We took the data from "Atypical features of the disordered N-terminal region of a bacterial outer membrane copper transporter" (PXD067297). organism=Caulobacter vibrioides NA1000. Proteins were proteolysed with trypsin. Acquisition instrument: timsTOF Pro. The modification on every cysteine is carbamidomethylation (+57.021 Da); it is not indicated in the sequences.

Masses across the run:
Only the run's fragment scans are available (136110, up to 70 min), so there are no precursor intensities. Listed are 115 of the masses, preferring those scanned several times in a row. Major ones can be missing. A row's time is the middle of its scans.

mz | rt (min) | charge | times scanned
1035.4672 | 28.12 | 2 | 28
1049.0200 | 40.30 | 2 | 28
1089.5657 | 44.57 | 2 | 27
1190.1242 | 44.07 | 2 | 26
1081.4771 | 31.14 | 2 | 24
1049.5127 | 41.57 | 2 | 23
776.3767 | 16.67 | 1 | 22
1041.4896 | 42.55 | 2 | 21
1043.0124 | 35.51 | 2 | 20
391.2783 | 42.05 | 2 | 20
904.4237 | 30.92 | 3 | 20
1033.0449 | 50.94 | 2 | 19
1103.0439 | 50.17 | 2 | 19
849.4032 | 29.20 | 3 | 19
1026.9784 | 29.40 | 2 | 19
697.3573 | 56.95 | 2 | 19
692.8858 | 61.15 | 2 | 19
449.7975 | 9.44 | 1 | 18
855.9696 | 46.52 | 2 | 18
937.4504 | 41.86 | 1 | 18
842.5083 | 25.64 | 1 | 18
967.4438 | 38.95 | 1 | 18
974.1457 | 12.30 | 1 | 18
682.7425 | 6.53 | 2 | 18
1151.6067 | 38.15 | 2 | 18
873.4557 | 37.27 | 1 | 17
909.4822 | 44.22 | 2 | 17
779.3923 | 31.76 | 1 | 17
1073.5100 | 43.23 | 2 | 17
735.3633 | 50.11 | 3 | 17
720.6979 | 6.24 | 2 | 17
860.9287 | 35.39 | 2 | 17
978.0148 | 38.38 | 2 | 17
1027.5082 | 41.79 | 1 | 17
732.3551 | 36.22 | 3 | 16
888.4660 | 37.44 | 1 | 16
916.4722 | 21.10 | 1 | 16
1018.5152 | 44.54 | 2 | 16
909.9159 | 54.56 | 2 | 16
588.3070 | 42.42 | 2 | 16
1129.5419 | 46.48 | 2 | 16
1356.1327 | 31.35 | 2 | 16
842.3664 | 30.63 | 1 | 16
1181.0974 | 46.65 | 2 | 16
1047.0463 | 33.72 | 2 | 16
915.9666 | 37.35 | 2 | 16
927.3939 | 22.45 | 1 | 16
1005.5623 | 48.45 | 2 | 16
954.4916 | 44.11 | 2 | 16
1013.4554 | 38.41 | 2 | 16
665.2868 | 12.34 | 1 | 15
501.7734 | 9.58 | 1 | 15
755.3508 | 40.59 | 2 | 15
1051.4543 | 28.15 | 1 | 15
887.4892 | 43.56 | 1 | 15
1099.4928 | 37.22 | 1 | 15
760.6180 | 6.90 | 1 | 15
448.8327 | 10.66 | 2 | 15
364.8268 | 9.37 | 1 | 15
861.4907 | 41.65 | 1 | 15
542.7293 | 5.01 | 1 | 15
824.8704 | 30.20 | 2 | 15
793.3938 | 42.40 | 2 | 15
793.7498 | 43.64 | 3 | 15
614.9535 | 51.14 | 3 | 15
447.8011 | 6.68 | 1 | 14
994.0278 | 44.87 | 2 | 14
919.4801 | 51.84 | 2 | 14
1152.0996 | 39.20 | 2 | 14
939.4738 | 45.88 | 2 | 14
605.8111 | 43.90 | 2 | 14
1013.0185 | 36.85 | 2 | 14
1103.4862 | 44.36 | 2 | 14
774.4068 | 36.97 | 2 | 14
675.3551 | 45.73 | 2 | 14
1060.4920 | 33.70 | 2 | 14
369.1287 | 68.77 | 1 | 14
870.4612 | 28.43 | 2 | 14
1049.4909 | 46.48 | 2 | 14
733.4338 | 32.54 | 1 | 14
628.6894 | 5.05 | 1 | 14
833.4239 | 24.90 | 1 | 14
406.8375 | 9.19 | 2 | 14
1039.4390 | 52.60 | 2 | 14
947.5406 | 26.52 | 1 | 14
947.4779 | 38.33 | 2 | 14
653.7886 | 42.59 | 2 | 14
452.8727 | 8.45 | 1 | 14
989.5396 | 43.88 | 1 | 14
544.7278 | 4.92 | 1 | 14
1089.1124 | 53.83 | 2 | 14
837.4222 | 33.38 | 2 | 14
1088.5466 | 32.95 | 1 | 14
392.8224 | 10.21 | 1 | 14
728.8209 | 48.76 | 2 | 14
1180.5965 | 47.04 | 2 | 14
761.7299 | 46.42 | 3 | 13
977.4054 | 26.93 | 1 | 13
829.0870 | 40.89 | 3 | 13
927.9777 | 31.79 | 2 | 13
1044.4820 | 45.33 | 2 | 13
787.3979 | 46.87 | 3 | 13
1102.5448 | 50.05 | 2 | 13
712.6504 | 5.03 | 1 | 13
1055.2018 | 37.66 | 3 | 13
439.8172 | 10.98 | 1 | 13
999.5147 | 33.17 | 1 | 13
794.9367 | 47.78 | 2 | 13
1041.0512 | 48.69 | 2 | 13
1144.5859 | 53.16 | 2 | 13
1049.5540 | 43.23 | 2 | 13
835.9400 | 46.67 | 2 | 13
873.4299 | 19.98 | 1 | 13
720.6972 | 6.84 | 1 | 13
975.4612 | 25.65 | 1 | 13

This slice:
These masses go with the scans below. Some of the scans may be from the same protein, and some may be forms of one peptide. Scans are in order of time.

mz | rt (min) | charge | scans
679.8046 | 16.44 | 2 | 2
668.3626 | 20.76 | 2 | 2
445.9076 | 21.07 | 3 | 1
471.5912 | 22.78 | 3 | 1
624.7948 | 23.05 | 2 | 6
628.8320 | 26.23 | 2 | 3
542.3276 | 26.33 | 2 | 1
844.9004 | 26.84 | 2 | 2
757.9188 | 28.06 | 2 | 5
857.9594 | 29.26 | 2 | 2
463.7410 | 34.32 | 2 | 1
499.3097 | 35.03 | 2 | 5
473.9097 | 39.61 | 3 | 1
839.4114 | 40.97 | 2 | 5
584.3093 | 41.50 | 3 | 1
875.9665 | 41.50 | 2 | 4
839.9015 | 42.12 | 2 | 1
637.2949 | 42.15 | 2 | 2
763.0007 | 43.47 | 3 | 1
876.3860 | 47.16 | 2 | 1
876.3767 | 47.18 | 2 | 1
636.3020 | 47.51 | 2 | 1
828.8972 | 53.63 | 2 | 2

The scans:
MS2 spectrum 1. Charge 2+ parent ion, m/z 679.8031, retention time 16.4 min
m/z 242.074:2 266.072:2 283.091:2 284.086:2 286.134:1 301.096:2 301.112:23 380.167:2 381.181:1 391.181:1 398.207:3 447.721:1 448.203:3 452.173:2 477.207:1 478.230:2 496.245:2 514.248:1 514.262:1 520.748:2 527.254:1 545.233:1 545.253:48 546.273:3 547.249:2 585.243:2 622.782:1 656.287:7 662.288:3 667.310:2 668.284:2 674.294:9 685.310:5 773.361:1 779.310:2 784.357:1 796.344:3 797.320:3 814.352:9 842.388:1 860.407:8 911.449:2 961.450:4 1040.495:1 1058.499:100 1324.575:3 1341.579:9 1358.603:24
Hits:
1. NGEPTSVEPGDKE (99%)
Identified fragments: 284.086 = b3-NH3+ | 301.112 = b3+ | 391.181 = y3+ | 448.203 = y4+ | 514.248 = int(PTSVE) | 520.748 = y10-H2O++ | 545.253 = y5+ | 622.782 = y12++ | 656.287 = y6-H2O+ | 668.284 = b7-NH3+ | 674.294 = y6+ | 685.310 = b7+ | 773.361 = y7+ | 796.344 = b8-H2O+ | 797.320 = b8-NH3+ | 814.352 = b8+ | 842.388 = y8-H2O+ | 961.450 = y9+ | 1040.495 = y10-H2O+ | 1058.499 = y10+ | 1358.603 = precursor+

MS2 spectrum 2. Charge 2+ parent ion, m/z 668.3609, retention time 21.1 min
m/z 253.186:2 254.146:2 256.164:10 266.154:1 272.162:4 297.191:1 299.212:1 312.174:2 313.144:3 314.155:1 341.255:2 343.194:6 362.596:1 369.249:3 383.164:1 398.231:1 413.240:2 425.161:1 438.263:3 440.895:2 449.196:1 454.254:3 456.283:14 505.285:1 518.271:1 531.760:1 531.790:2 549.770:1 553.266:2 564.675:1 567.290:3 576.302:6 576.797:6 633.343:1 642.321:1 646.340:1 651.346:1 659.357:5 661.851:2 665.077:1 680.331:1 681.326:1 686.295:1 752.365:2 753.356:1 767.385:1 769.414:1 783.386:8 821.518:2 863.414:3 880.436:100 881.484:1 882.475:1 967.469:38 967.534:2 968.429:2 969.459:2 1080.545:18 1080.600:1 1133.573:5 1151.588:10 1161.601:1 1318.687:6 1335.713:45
Hits:
1. AIALSPNTNAAHR (99%)
Identified fragments: 256.164 = b3+ | 272.162 = int(ALS) | 312.174 = y2+ | 341.255 = a4+ | 369.249 = b4+ | 438.263 = b5-H2O+ | 454.254 = y4+ | 456.283 = b5+ | 567.290 = y11-H2O++ | 576.302 = y11++ | 659.357 = precursor-H2O++ | 783.386 = y7+ | 863.414 = y8-NH3+ | 880.436 = y8+ | 882.475 = b9+ | 967.469 = y9+ | 1080.545 = y10+ | 1133.573 = y11-H2O+ | 1151.588 = y11+ | 1161.601 = b12+ | 1335.713 = precursor+

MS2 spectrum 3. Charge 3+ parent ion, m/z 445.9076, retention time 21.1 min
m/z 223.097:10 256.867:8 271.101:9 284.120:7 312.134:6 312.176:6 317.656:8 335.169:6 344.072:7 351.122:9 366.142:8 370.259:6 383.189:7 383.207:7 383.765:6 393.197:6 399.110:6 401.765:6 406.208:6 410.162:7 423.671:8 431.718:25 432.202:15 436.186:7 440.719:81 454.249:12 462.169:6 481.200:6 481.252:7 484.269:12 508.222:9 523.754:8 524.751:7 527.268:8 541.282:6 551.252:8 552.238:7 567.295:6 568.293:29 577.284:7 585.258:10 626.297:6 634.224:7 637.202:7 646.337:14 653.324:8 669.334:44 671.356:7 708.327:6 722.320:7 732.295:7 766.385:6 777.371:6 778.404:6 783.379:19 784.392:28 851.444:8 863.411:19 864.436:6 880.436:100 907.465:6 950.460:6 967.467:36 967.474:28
Same neutral mass as scan 2, at another charge and at about the same time. The peaks in common include that scan's y2+, y4+, y7+, y8+ and y9+.
Hits:
1. AIALSPNTNAAHR (99%)
Identified fragments: 312.176 = y2+ | 335.169 = y6++ | 383.189 = y7-H2O++ | 383.207 = y3+ | 431.718 = y8-H2O++ | 432.202 = y8-NH3++ | 440.719 = y8++ | 454.249 = y4+ | 567.295 = y11-H2O++ | 568.293 = y5+ | 669.334 = y6+ | 783.379 = y7+ | 863.411 = y8-NH3+ | 880.436 = y8+ | 967.467 = y9+

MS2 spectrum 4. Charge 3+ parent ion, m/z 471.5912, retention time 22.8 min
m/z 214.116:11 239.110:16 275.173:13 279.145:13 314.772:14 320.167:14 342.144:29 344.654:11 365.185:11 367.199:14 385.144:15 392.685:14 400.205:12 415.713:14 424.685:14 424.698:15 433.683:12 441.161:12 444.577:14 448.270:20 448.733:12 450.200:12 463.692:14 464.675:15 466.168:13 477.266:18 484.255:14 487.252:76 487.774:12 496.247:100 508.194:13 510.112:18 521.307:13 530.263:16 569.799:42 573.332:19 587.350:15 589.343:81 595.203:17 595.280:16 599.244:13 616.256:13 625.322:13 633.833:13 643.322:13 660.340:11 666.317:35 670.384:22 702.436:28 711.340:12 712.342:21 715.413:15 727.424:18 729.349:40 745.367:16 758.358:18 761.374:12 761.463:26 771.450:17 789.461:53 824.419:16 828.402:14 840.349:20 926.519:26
Hits:
1. RTFAIISHPDAGK (99%)
Identified fragments: 275.173 = y3+ | 487.252 = y5+ | 569.799 = b10++ | 589.343 = b5+ | 625.322 = b12-NH3++ | 633.833 = b12++ | 702.436 = b6+ | 711.340 = y7+ | 761.463 = a7+ | 771.450 = b7-H2O+ | 789.461 = b7+ | 824.419 = y8+ | 926.519 = b8+

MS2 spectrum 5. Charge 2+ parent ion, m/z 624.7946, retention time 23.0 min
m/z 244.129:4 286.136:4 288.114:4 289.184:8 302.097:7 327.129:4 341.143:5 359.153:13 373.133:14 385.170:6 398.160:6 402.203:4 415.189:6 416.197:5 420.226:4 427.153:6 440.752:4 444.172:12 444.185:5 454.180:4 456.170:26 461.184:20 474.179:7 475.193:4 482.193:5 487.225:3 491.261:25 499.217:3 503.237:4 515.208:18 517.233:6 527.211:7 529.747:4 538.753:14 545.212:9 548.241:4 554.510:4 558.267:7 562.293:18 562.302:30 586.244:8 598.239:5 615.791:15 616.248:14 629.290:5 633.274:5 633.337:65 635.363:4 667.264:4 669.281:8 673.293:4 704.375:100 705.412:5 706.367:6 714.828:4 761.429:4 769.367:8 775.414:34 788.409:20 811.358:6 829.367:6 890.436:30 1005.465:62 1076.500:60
Hits:
1. TAADDAAAAAMAAK (99%)
Identified fragments: 244.129 = b3+ | 289.184 = y3+ | 302.097 = int(ADD) | 341.143 = b4-H2O+ | 359.153 = b4+ | 373.133 = int(AADD) | 420.226 = y4+ | 456.170 = b5-H2O+ | 474.179 = b5+ | 491.261 = y5+ | 503.237 = y11++ | 527.211 = b6-H2O+ | 529.747 = y12-H2O++ | 538.753 = y12++ | 545.212 = b6+ | 562.302 = y6+ | 598.239 = b7-H2O+ | 615.791 = precursor-H2O++ | 616.248 = b7+ | 633.337 = y7+ | 669.281 = b8-H2O+ | 704.375 = y8+ | 775.414 = y9+ | 811.358 = b10-H2O+ | 829.367 = b10+ | 890.436 = y10+ | 1005.465 = y11+ | 1076.500 = y12+

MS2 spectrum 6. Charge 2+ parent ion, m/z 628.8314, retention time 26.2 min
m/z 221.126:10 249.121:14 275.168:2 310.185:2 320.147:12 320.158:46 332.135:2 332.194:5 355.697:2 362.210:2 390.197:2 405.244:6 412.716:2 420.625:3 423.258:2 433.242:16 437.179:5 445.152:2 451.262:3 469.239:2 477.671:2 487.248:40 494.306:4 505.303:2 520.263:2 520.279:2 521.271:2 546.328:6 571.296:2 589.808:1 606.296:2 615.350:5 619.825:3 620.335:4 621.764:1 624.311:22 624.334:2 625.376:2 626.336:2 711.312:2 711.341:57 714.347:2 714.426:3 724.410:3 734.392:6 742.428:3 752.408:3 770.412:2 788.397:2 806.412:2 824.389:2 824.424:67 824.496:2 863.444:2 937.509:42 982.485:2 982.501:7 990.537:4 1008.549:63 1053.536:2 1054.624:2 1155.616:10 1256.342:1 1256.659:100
Compared with scan 4, this peptide measures about 156.10 Da lighter. Recurring here: that scan's y3+, y5+, y7+ and y8+. Shifted by that mass: that scan's b5+ to 433.242 (b4+ here), b6+ to 546.328 (b5+ here), b8+ to 770.412 (b7+ here).
Hits:
1. TFAIISHPDAGK (99%)
Identified fragments: 221.126 = a2+ | 249.121 = b2+ | 275.168 = y3+ | 320.158 = b3+ | 332.194 = int(FAI) | 390.197 = y4+ | 412.716 = y8++ | 433.242 = b4+ | 437.179 = int(SHPD) | 451.262 = int(IISH) | 469.239 = y5-H2O+ | 487.248 = y5+ | 546.328 = b5+ | 606.296 = y6-H2O+ | 615.350 = b6-H2O+ | 619.825 = precursor-H2O++ | 624.311 = y6+ | 711.341 = y7+ | 742.428 = a7+ | 752.408 = b7-H2O+ | 770.412 = b7+ | 806.412 = y8-H2O+ | 824.424 = y8+ | 937.509 = y9+ | 982.501 = b9+ | 990.537 = y10-H2O+ | 1008.549 = y10+ | 1053.536 = b10+ | 1155.616 = y11+ | 1256.659 = precursor+

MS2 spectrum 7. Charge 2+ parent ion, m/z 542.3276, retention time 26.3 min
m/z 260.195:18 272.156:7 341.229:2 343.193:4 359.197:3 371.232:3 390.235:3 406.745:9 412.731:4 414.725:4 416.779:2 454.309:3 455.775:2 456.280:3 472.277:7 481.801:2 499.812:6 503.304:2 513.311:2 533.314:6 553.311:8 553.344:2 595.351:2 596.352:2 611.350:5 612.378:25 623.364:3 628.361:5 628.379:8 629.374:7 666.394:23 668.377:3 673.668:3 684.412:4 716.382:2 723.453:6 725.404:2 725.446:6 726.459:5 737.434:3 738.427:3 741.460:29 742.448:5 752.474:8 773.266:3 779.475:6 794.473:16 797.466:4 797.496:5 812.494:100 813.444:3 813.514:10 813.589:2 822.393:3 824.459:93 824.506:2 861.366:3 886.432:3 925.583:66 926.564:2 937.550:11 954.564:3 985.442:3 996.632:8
Hits:
1. SAIALRPDLK (99%)
Identified fragments: 260.195 = y2+ | 272.156 = b3+ | 341.229 = int(ALR) | 343.193 = b4+ | 371.232 = y6++ | 412.731 = b8++ | 454.309 = int(IALR) | 456.280 = b5+ | 472.277 = y4+ | 533.314 = precursor-H2O++ | 595.351 = b6-NH3+ | 611.350 = y5-NH3+ | 612.378 = b6+ | 628.379 = y5+ | 723.453 = y6-H2O+ | 741.460 = y6+ | 794.473 = y7-H2O+ | 812.494 = y7+ | 824.459 = b8+ | 925.583 = y8+ | 937.550 = b9+ | 996.632 = y9+

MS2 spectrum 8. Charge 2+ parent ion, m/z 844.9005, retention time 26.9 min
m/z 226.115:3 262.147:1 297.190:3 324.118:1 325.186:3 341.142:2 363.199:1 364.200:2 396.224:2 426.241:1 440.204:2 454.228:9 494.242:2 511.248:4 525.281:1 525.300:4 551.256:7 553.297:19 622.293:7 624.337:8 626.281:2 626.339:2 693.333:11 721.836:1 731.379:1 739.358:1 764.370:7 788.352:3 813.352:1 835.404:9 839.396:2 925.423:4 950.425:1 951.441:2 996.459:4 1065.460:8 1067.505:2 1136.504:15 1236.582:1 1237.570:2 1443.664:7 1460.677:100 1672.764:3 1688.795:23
Hits:
1. LDPQVADDAAAAGMTSR (99%)
Identified fragments: 262.147 = y2+ | 325.186 = int(PQV) | 341.142 = int(DPQ) | 363.199 = y3+ | 396.224 = int(PQVA) | 454.228 = b4+ | 494.242 = y4+ | 511.248 = int(PQVAD) | 525.300 = a5+ | 551.256 = y5+ | 553.297 = b5+ | 622.293 = y6+ | 624.337 = b6+ | 693.333 = y7+ | 721.836 = y15-H2O++ | 739.358 = b7+ | 764.370 = y8+ | 788.352 = y16++ | 835.404 = y9+ | 925.423 = b9+ | 950.425 = y10+ | 996.459 = b10+ | 1065.460 = y11+ | 1067.505 = b11+ | 1136.504 = y12+ | 1443.664 = y15-NH3+ | 1460.677 = y15+ | 1688.795 = precursor+

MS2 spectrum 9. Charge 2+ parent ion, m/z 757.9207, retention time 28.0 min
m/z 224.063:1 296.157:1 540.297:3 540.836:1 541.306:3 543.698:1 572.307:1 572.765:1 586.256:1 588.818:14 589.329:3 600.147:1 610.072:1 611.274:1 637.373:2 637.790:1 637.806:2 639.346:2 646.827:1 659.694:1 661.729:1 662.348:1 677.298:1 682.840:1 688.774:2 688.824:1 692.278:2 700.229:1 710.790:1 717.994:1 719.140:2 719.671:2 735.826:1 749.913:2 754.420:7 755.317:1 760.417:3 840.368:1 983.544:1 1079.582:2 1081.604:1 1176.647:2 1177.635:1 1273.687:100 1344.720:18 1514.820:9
Hits:
1. AVAPPPEVPANPSIR (90%)
Identified fragments: 540.297 = y10++ | 588.818 = y11++ | 639.346 = y6-H2O+ | 662.348 = b7+ | 754.420 = y7+ | 1079.582 = y10+ | 1176.647 = y11+ | 1273.687 = y12+ | 1344.720 = y13+ | 1514.820 = precursor+

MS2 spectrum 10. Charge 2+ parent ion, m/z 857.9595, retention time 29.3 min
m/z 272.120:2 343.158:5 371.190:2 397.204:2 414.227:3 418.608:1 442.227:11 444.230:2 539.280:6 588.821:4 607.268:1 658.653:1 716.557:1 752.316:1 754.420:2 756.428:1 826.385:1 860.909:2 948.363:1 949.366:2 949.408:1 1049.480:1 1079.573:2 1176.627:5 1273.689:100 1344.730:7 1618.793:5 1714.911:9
Against scan 9, the neutral mass is about 200.08 Da heavier. Shared peaks include that scan's y7+, y10+, y11+, y11++, y12+ and y13+.
Hits:
1. AEAVAPPPEVPANPSIR (90%)
Identified fragments: 272.120 = b3+ | 371.190 = b4+ | 397.204 = int(EVPA) | 442.227 = b5+ | 539.280 = b6+ | 588.821 = y11++ | 754.420 = y7+ | 1079.573 = y10+ | 1176.627 = y11+ | 1273.689 = y12+ | 1344.730 = y13+ | 1714.911 = precursor+

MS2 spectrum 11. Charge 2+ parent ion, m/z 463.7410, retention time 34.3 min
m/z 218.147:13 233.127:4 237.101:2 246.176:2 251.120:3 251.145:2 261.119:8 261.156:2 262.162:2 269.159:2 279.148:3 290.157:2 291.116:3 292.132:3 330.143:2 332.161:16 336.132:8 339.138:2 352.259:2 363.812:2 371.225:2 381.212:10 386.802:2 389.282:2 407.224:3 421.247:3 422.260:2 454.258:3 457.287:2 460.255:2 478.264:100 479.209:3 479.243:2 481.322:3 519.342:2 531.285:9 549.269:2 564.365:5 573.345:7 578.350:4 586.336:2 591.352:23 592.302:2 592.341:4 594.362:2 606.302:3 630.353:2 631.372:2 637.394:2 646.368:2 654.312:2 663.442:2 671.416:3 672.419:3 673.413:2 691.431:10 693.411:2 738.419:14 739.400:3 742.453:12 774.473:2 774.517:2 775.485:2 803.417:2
Hits:
1. GMFIPYAK (99%)
Identified fragments: 218.147 = y2+ | 332.161 = int(PYA) | 336.132 = b3+ | 381.212 = y3+ | 460.255 = y4-H2O+ | 478.264 = y4+ | 591.352 = y5+ | 738.419 = y6+

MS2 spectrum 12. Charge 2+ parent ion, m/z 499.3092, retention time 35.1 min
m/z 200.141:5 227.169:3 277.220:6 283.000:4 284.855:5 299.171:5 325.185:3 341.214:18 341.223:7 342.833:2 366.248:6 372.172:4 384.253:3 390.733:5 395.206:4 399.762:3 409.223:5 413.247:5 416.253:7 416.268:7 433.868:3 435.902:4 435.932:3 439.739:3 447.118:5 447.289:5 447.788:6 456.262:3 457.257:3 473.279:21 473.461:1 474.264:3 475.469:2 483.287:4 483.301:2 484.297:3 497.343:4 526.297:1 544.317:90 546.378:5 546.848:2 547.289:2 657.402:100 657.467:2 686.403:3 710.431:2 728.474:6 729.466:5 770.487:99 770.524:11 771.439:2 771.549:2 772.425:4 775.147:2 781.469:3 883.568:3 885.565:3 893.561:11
Hits:
1. NILLAGGAIR (99%)
Identified fragments: 200.141 = a2+ | 299.171 = int(LAGG) | 341.214 = b3+ | 416.268 = y4+ | 456.262 = y5-NH3+ | 473.279 = y5+ | 544.317 = y6+ | 657.402 = y7+ | 710.431 = b8+ | 770.487 = y8+ | 883.568 = y9+

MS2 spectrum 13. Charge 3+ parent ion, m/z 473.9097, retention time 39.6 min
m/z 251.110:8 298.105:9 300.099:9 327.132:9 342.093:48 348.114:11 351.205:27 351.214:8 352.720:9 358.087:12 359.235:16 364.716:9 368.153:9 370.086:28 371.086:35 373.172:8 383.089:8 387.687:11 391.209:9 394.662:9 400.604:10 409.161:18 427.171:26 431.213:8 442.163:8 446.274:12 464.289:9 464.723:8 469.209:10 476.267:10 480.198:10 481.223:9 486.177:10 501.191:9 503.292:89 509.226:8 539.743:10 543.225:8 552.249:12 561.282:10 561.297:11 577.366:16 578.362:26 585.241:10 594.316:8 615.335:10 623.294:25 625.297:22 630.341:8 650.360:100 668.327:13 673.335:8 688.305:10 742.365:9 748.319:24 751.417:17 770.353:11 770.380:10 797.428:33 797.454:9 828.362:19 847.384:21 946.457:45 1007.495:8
Hits:
1. GHMTPVFFGSALR (99%)
Identified fragments: 359.235 = y3+ | 409.161 = b4-H2O+ | 427.171 = b4+ | 446.274 = y4+ | 503.292 = y5+ | 623.294 = b6+ | 650.360 = y6+ | 673.335 = y12-NH3++ | 742.365 = a7+ | 770.353 = b7+ | 797.428 = y7+

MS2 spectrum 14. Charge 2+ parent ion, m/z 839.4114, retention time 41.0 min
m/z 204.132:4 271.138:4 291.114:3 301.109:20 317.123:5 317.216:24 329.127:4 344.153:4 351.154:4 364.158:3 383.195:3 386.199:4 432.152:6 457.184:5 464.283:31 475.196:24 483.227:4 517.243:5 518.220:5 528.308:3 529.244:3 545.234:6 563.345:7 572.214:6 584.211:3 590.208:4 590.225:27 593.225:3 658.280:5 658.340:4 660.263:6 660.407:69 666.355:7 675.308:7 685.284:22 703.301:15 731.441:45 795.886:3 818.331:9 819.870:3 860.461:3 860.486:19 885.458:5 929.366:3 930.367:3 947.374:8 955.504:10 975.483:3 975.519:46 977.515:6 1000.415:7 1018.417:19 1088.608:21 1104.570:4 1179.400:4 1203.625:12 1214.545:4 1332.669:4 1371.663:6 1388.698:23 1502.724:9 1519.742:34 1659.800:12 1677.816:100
Hits:
1. SAMGQDIDEAPVFLGK (99%)
Identified fragments: 204.132 = y2+ | 317.216 = y3+ | 329.127 = b4-H2O+ | 432.152 = int(MGQD) | 457.184 = b5-H2O+ | 464.283 = y4+ | 475.196 = b5+ | 563.345 = y5+ | 572.214 = b6-H2O+ | 590.225 = b6+ | 660.407 = y6+ | 666.355 = y12++ | 675.308 = a7+ | 685.284 = b7-H2O+ | 703.301 = b7+ | 731.441 = y7+ | 795.886 = y15++ | 818.331 = b8+ | 860.486 = y8+ | 929.366 = b9-H2O+ | 930.367 = b9-NH3+ | 947.374 = b9+ | 975.519 = y9+ | 1000.415 = b10-H2O+ | 1018.417 = b10+ | 1088.608 = y10+ | 1203.625 = y11+ | 1214.545 = b12+ | 1371.663 = y13-NH3+ | 1388.698 = y13+ | 1502.724 = y14-NH3+ | 1519.742 = y14+ | 1677.816 = precursor+

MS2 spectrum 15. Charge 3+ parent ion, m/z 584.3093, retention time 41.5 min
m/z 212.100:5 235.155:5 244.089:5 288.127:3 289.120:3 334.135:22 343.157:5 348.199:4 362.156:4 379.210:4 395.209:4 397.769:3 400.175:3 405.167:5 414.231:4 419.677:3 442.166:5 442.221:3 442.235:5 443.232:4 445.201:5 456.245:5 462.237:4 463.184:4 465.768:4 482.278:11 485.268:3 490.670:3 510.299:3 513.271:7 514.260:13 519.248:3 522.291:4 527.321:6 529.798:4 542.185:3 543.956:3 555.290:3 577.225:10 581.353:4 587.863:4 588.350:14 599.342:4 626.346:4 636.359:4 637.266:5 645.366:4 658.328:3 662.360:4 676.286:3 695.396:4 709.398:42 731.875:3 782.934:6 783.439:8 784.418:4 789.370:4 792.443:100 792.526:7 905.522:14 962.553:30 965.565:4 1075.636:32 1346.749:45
Hits:
1. DAFAGDVIGIPNHGVLR (99%)
Identified fragments: 212.100 = int(PN) | 334.135 = b3+ | 348.199 = y6++ | 522.291 = y15+++ | 577.225 = b6+ | 581.353 = y5+ | 587.863 = y11++ | 636.359 = y12-H2O++ | 645.366 = y12++ | 676.286 = b7+ | 695.396 = y6+ | 709.398 = y14++ | 782.934 = y15++ | 783.439 = y15++ isotope | 789.370 = b8+ | 792.443 = y7+ | 905.522 = y8+ | 962.553 = y9+ | 1075.636 = y10+ | 1346.749 = y13+

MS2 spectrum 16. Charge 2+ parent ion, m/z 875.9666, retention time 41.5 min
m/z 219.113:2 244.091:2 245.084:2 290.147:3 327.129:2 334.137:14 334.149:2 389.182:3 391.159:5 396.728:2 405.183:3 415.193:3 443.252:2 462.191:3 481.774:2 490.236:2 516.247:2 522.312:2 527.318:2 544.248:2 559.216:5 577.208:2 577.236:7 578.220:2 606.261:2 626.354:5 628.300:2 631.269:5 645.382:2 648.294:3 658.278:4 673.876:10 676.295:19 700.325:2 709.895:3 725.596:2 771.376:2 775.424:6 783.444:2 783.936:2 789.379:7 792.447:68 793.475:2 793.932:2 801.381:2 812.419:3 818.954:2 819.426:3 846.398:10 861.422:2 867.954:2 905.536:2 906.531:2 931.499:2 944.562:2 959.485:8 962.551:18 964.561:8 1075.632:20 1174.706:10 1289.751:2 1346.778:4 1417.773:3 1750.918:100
The same neutral mass as scan 15, in a different charge state and at about the same time. The peaks in common include scan 15's b6+, b7+, b8+, y7+, y8+, y9+, y10+ and y13+.
Hits:
1. DAFAGDVIGIPNHGVLR (99%)
Identified fragments: 219.113 = int(AF) | 244.091 = int(AGD) | 334.137 = b3+ | 391.159 = int(FAGD) | 405.183 = b4+ | 462.191 = b5+ | 481.774 = y9++ | 559.216 = b6-H2O+ | 577.236 = b6+ | 645.382 = y12++ | 658.278 = b7-H2O+ | 673.876 = y13++ | 676.295 = b7+ | 771.376 = b8-H2O+ | 775.424 = y7-NH3+ | 789.379 = b8+ | 792.447 = y7+ | 846.398 = b9+ | 905.536 = y8+ | 959.485 = b10+ | 962.551 = y9+ | 1075.632 = y10+ | 1174.706 = y11+ | 1289.751 = y12+ | 1346.778 = y13+ | 1417.773 = y14+ | 1750.918 = precursor+

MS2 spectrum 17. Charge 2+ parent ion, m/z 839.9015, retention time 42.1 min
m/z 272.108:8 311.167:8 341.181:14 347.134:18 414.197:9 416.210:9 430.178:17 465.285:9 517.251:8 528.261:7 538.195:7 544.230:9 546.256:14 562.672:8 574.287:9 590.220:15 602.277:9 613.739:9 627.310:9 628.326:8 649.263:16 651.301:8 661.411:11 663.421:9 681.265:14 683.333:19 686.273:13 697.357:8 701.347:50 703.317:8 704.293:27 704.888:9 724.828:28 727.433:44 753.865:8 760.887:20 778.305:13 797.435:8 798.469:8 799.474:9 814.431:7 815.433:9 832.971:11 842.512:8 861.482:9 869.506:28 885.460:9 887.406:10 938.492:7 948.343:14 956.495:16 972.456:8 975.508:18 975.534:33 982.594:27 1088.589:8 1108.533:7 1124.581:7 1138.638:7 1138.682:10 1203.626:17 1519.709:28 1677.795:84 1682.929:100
Compared with scan 14, this peptide measures about 0.98 Da heavier. Shared peaks include that scan's y9+, y10+ and y11+. Moved by the same mass: scan 14's b7+ to 704.293, b9+ to 948.343.
Hits:
1. SAMGQ(+0.98)DIDEAPVFLGK (65%)
2. SAMGQDIDEAPVFLGK as its M+1 isotope (10%)
Identified fragments for the leading candidate: 272.108 = b3-H2O+ | 347.134 = b4+ | 686.273 = b7-H2O+ | 704.293 = b7+ | 948.343 = b9+ | 975.508 = y9+ | 1088.589 = y10+ | 1203.626 = y11+

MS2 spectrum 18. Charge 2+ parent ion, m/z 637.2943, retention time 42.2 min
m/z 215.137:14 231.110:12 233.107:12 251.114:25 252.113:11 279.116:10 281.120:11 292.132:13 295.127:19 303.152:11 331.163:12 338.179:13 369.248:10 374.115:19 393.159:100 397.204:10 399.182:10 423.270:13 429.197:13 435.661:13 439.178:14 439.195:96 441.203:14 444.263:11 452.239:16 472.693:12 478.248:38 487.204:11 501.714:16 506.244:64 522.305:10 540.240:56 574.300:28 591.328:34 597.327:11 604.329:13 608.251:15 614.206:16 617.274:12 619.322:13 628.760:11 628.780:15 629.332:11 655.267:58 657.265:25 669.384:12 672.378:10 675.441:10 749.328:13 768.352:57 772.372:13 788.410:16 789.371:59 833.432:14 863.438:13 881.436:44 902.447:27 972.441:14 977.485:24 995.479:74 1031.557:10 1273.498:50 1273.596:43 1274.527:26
Hits:
1. MFNLLDTPGHE (99%)
Identified fragments: 279.116 = b2+ | 393.159 = b3+ | 439.195 = y4+ | 478.248 = a4+ | 506.244 = b4+ | 540.240 = y5+ | 591.328 = a5+ | 619.322 = b5+ | 628.780 = precursor-NH3++ | 655.267 = y6+ | 768.352 = y7+ | 881.436 = y8+ | 972.441 = b9-NH3+ | 995.479 = y9+ | 1273.596 = precursor+

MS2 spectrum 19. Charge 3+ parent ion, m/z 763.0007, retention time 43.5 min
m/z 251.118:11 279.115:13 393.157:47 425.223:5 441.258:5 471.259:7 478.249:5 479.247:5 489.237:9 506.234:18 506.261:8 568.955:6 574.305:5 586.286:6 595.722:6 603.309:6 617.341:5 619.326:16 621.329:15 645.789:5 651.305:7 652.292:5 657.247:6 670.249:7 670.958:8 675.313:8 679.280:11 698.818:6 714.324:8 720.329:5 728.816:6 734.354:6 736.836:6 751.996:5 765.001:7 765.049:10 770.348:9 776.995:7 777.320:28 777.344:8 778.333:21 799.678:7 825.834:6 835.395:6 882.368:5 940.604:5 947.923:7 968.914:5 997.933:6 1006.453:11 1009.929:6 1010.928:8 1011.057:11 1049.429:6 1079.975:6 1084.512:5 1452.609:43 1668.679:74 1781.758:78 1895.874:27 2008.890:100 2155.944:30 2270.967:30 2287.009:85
Against scan 18, this peptide measures about 1013.41 Da heavier. Recurring here: scan 18's b2+, b3+, b4+ and b5+. Shifted by that mass: that scan's y4+ to 1452.609 (y12+ here), y6+ to 1668.679 (y14+ here), y7+ to 1781.758 (y15+ here), y9+ to 2008.890 (y17+ here).
Hits:
1. MFNLLDTPGHEDFSEDTYR (90%)
Identified fragments: 251.118 = a2+ | 279.115 = b2+ | 393.157 = b3+ | 478.249 = a4+ | 506.234 = b4+ | 619.326 = b5+ | 734.354 = b6+ | 777.320 = y13++ | 825.834 = y14-H2O++ | 835.395 = b7+ | 882.368 = y15-H2O++ | 947.923 = y16++ | 1452.609 = y12+ | 1668.679 = y14+ | 1781.758 = y15+ | 2008.890 = y17+ | 2155.944 = y18+

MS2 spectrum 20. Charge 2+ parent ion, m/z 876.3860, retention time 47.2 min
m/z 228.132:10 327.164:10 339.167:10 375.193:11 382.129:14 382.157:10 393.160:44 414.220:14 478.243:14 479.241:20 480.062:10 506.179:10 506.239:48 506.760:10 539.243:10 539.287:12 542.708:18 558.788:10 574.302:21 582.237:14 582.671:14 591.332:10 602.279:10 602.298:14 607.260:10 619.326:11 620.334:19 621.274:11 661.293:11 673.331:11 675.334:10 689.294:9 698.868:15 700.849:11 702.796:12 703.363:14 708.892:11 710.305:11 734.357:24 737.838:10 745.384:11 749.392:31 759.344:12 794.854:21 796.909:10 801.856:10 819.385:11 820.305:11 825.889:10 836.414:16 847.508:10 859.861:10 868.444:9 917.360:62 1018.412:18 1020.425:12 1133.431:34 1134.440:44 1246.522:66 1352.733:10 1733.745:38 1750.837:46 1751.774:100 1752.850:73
Against scan 18, this peptide measures about 478.18 Da heavier. Shared peaks include scan 18's b3+, b4+ and b5+. Moved by the same mass: that scan's y4+ to 917.360 (y8+ here), y5+ to 1018.412 (y9+ here), y6+ to 1133.431 (y10+ here), y7+ to 1246.522 (y11+ here).
Hits:
1. MFNLLDTPGHEDFSE (99%)
Identified fragments: 382.157 = y3+ | 393.160 = b3+ | 478.243 = a4+ | 506.239 = b4+ | 591.332 = a5+ | 602.298 = b5-NH3+ | 619.326 = b5+ | 734.357 = b6+ | 759.344 = b13++ | 801.856 = y14-H2O++ | 820.305 = y7+ | 917.360 = y8+ | 1018.412 = y9+ | 1133.431 = y10+ | 1134.440 = y10+ isotope | 1246.522 = y11+

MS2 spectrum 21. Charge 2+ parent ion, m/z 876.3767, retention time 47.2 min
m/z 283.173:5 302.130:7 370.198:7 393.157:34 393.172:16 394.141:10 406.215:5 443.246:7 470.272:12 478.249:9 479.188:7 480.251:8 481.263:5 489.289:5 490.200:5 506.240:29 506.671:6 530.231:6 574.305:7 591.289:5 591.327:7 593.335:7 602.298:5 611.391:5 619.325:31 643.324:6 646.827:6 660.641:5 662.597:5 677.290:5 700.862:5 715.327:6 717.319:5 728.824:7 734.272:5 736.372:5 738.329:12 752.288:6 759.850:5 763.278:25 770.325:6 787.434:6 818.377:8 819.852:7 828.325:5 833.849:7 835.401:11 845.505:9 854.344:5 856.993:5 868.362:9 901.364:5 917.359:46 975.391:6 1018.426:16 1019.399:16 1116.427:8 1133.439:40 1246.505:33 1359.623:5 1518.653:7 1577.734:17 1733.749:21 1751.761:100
The same precursor as scan 20 and at about the same time. Shared peaks include scan 20's b3+, b4+, b5+, y8+, y9+, y10+ and y11+.
Hits:
1. MFNLLDTPGHEDFSE (90%)
Identified fragments: 393.157 = b3+ | 443.246 = int(LLDT) | 478.249 = a4+ | 506.240 = b4+ | 591.327 = a5+ | 602.298 = b5-NH3+ | 619.325 = b5+ | 677.290 = b12-NH3++ | 717.319 = b6-NH3+ | 728.824 = y13-NH3++ | 763.278 = y6+ | 818.377 = b7-NH3+ | 835.401 = b7+ | 917.359 = y8+ | 1018.426 = y9+ | 1133.439 = y10+ | 1246.505 = y11+ | 1359.623 = y12+ | 1751.761 = precursor+

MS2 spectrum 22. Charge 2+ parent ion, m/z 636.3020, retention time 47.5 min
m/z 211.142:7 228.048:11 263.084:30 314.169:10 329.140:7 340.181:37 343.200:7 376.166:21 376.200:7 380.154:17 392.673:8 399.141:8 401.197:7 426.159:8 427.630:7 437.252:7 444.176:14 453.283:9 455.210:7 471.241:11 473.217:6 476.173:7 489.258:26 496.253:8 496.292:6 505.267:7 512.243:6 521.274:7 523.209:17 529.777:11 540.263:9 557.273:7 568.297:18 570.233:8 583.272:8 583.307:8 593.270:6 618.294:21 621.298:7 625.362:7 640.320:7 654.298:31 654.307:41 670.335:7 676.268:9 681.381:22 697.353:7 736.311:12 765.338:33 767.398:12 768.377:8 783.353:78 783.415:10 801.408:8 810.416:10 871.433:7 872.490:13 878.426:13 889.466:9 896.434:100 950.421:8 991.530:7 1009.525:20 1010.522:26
Hits:
1. EAQDPIELLDE (99%)
Identified fragments: 211.142 = int(PI) | 263.084 = y2+ | 329.140 = b3+ | 376.166 = y3+ | 426.159 = b4-H2O+ | 444.176 = b4+ | 455.210 = int(DPIE) | 471.241 = y4-H2O+ | 489.258 = y4+ | 523.209 = b5-H2O+ | 618.294 = y5+ | 654.307 = b6+ | 681.381 = int(PIELLD) | 765.338 = b7-H2O+ | 783.353 = b7+ | 810.416 = y7-H2O+ | 878.426 = b8-H2O+ | 896.434 = b8+ | 1009.525 = b9+

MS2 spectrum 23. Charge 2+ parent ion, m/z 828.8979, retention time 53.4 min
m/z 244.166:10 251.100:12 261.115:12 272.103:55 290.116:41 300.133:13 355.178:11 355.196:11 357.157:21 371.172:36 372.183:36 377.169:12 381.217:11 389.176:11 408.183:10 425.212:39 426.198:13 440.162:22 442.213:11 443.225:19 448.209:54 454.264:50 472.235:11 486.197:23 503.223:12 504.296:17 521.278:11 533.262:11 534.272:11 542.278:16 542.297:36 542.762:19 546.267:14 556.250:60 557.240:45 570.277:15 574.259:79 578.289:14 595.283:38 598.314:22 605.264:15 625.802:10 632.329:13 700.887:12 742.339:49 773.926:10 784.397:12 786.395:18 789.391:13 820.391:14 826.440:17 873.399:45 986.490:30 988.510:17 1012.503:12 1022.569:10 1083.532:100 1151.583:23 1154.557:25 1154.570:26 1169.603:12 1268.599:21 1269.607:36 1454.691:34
Hits:
1. AMSVNAPIMFFASDR (99%)
Identified fragments: 272.103 = b3-H2O+ | 290.116 = b3+ | 371.172 = b4-H2O+ | 448.209 = y4+ | 486.197 = b5-NH3+ | 503.223 = b5+ | 533.262 = y9-H2O++ | 542.278 = y9++ | 546.267 = a6+ | 556.250 = b6-H2O+ | 557.240 = b6-NH3+ | 574.259 = b6+ | 595.283 = y5+ | 625.802 = y11-H2O++ | 742.339 = y6+ | 784.397 = b8+ | 820.391 = precursor-NH3++ | 873.399 = y7+ | 986.490 = y8+ | 1083.532 = y9+ | 1154.570 = y10+ | 1268.599 = y11+ | 1454.691 = y13+

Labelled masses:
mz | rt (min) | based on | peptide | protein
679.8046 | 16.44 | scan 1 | NGEPTSVEPGDKE | prfC
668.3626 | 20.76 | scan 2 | AIALSPNTNAAHR | FrnE protein (A0A0H3C932)
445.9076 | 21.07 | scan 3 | AIALSPNTNAAHR | FrnE protein (A0A0H3C932)
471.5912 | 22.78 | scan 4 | RTFAIISHPDAGK | prfC
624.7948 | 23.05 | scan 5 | TAADDAAAAAMAAK | Uncharacterized protein (A0A0H3C8B7)
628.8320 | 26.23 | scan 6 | TFAIISHPDAGK | prfC
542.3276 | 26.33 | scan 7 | SAIALRPDLK | FrnE protein (A0A0H3C932)
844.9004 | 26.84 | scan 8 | LDPQVADDAAAAGMTSR | Uncharacterized protein (A0A0H3C8B7)
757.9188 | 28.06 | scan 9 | AVAPPPEVPANPSIR | Uncharacterized protein (A0A0H3C8B7)
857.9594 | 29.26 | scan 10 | AEAVAPPPEVPANPSIR | Uncharacterized protein (A0A0H3C8B7)
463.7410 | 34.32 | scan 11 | GMFIPYAK | prfC
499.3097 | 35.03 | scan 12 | NILLAGGAIR | prfC
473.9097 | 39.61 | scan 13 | GHMTPVFFGSALR | prfC
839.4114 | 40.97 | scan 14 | SAMGQDIDEAPVFLGK | prfC
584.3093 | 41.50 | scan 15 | DAFAGDVIGIPNHGVLR | prfC
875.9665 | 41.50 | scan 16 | DAFAGDVIGIPNHGVLR | prfC
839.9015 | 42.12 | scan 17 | SAMGQ(+0.98)DIDEAPVFLGK (uncertain) | prfC, if the peptide is right
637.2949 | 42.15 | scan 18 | MFNLLDTPGHE | prfC
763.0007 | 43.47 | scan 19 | MFNLLDTPGHEDFSEDTYR | prfC
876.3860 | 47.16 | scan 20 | MFNLLDTPGHEDFSE | prfC
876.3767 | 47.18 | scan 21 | MFNLLDTPGHEDFSE | prfC
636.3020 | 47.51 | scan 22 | EAQDPIELLDE | prfC
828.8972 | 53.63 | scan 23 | AMSVNAPIMFFASDR | prfC

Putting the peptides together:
- Scans 1, 4, 6, 11, 12, 13, 14, 15, 16, 18, 19, 20, 21, 22 and 23: 13 peptides of Peptide chain release factor 3 (prfC, A0A0H3C769). These scans cover residues 13-25, 31-40, 82-100, 146-156, 187-194, 250-262, 288-300, 344-358, 363-379 and 495-510 of its 534 residues. Scan 17 may belong here too.
- Scans 2, 3 and 7: 2 peptides of FrnE protein (CCNA_01919, A0A0H3C932). These scans cover residues 29-38 and 95-107 of its 214 residues.
- Scans 5, 8, 9 and 10: 4 peptides of Uncharacterized protein (CCNA_01581, A0A0H3C8B7). These scans cover residues 46-59, 68-84 and 92-108 of its 110 residues.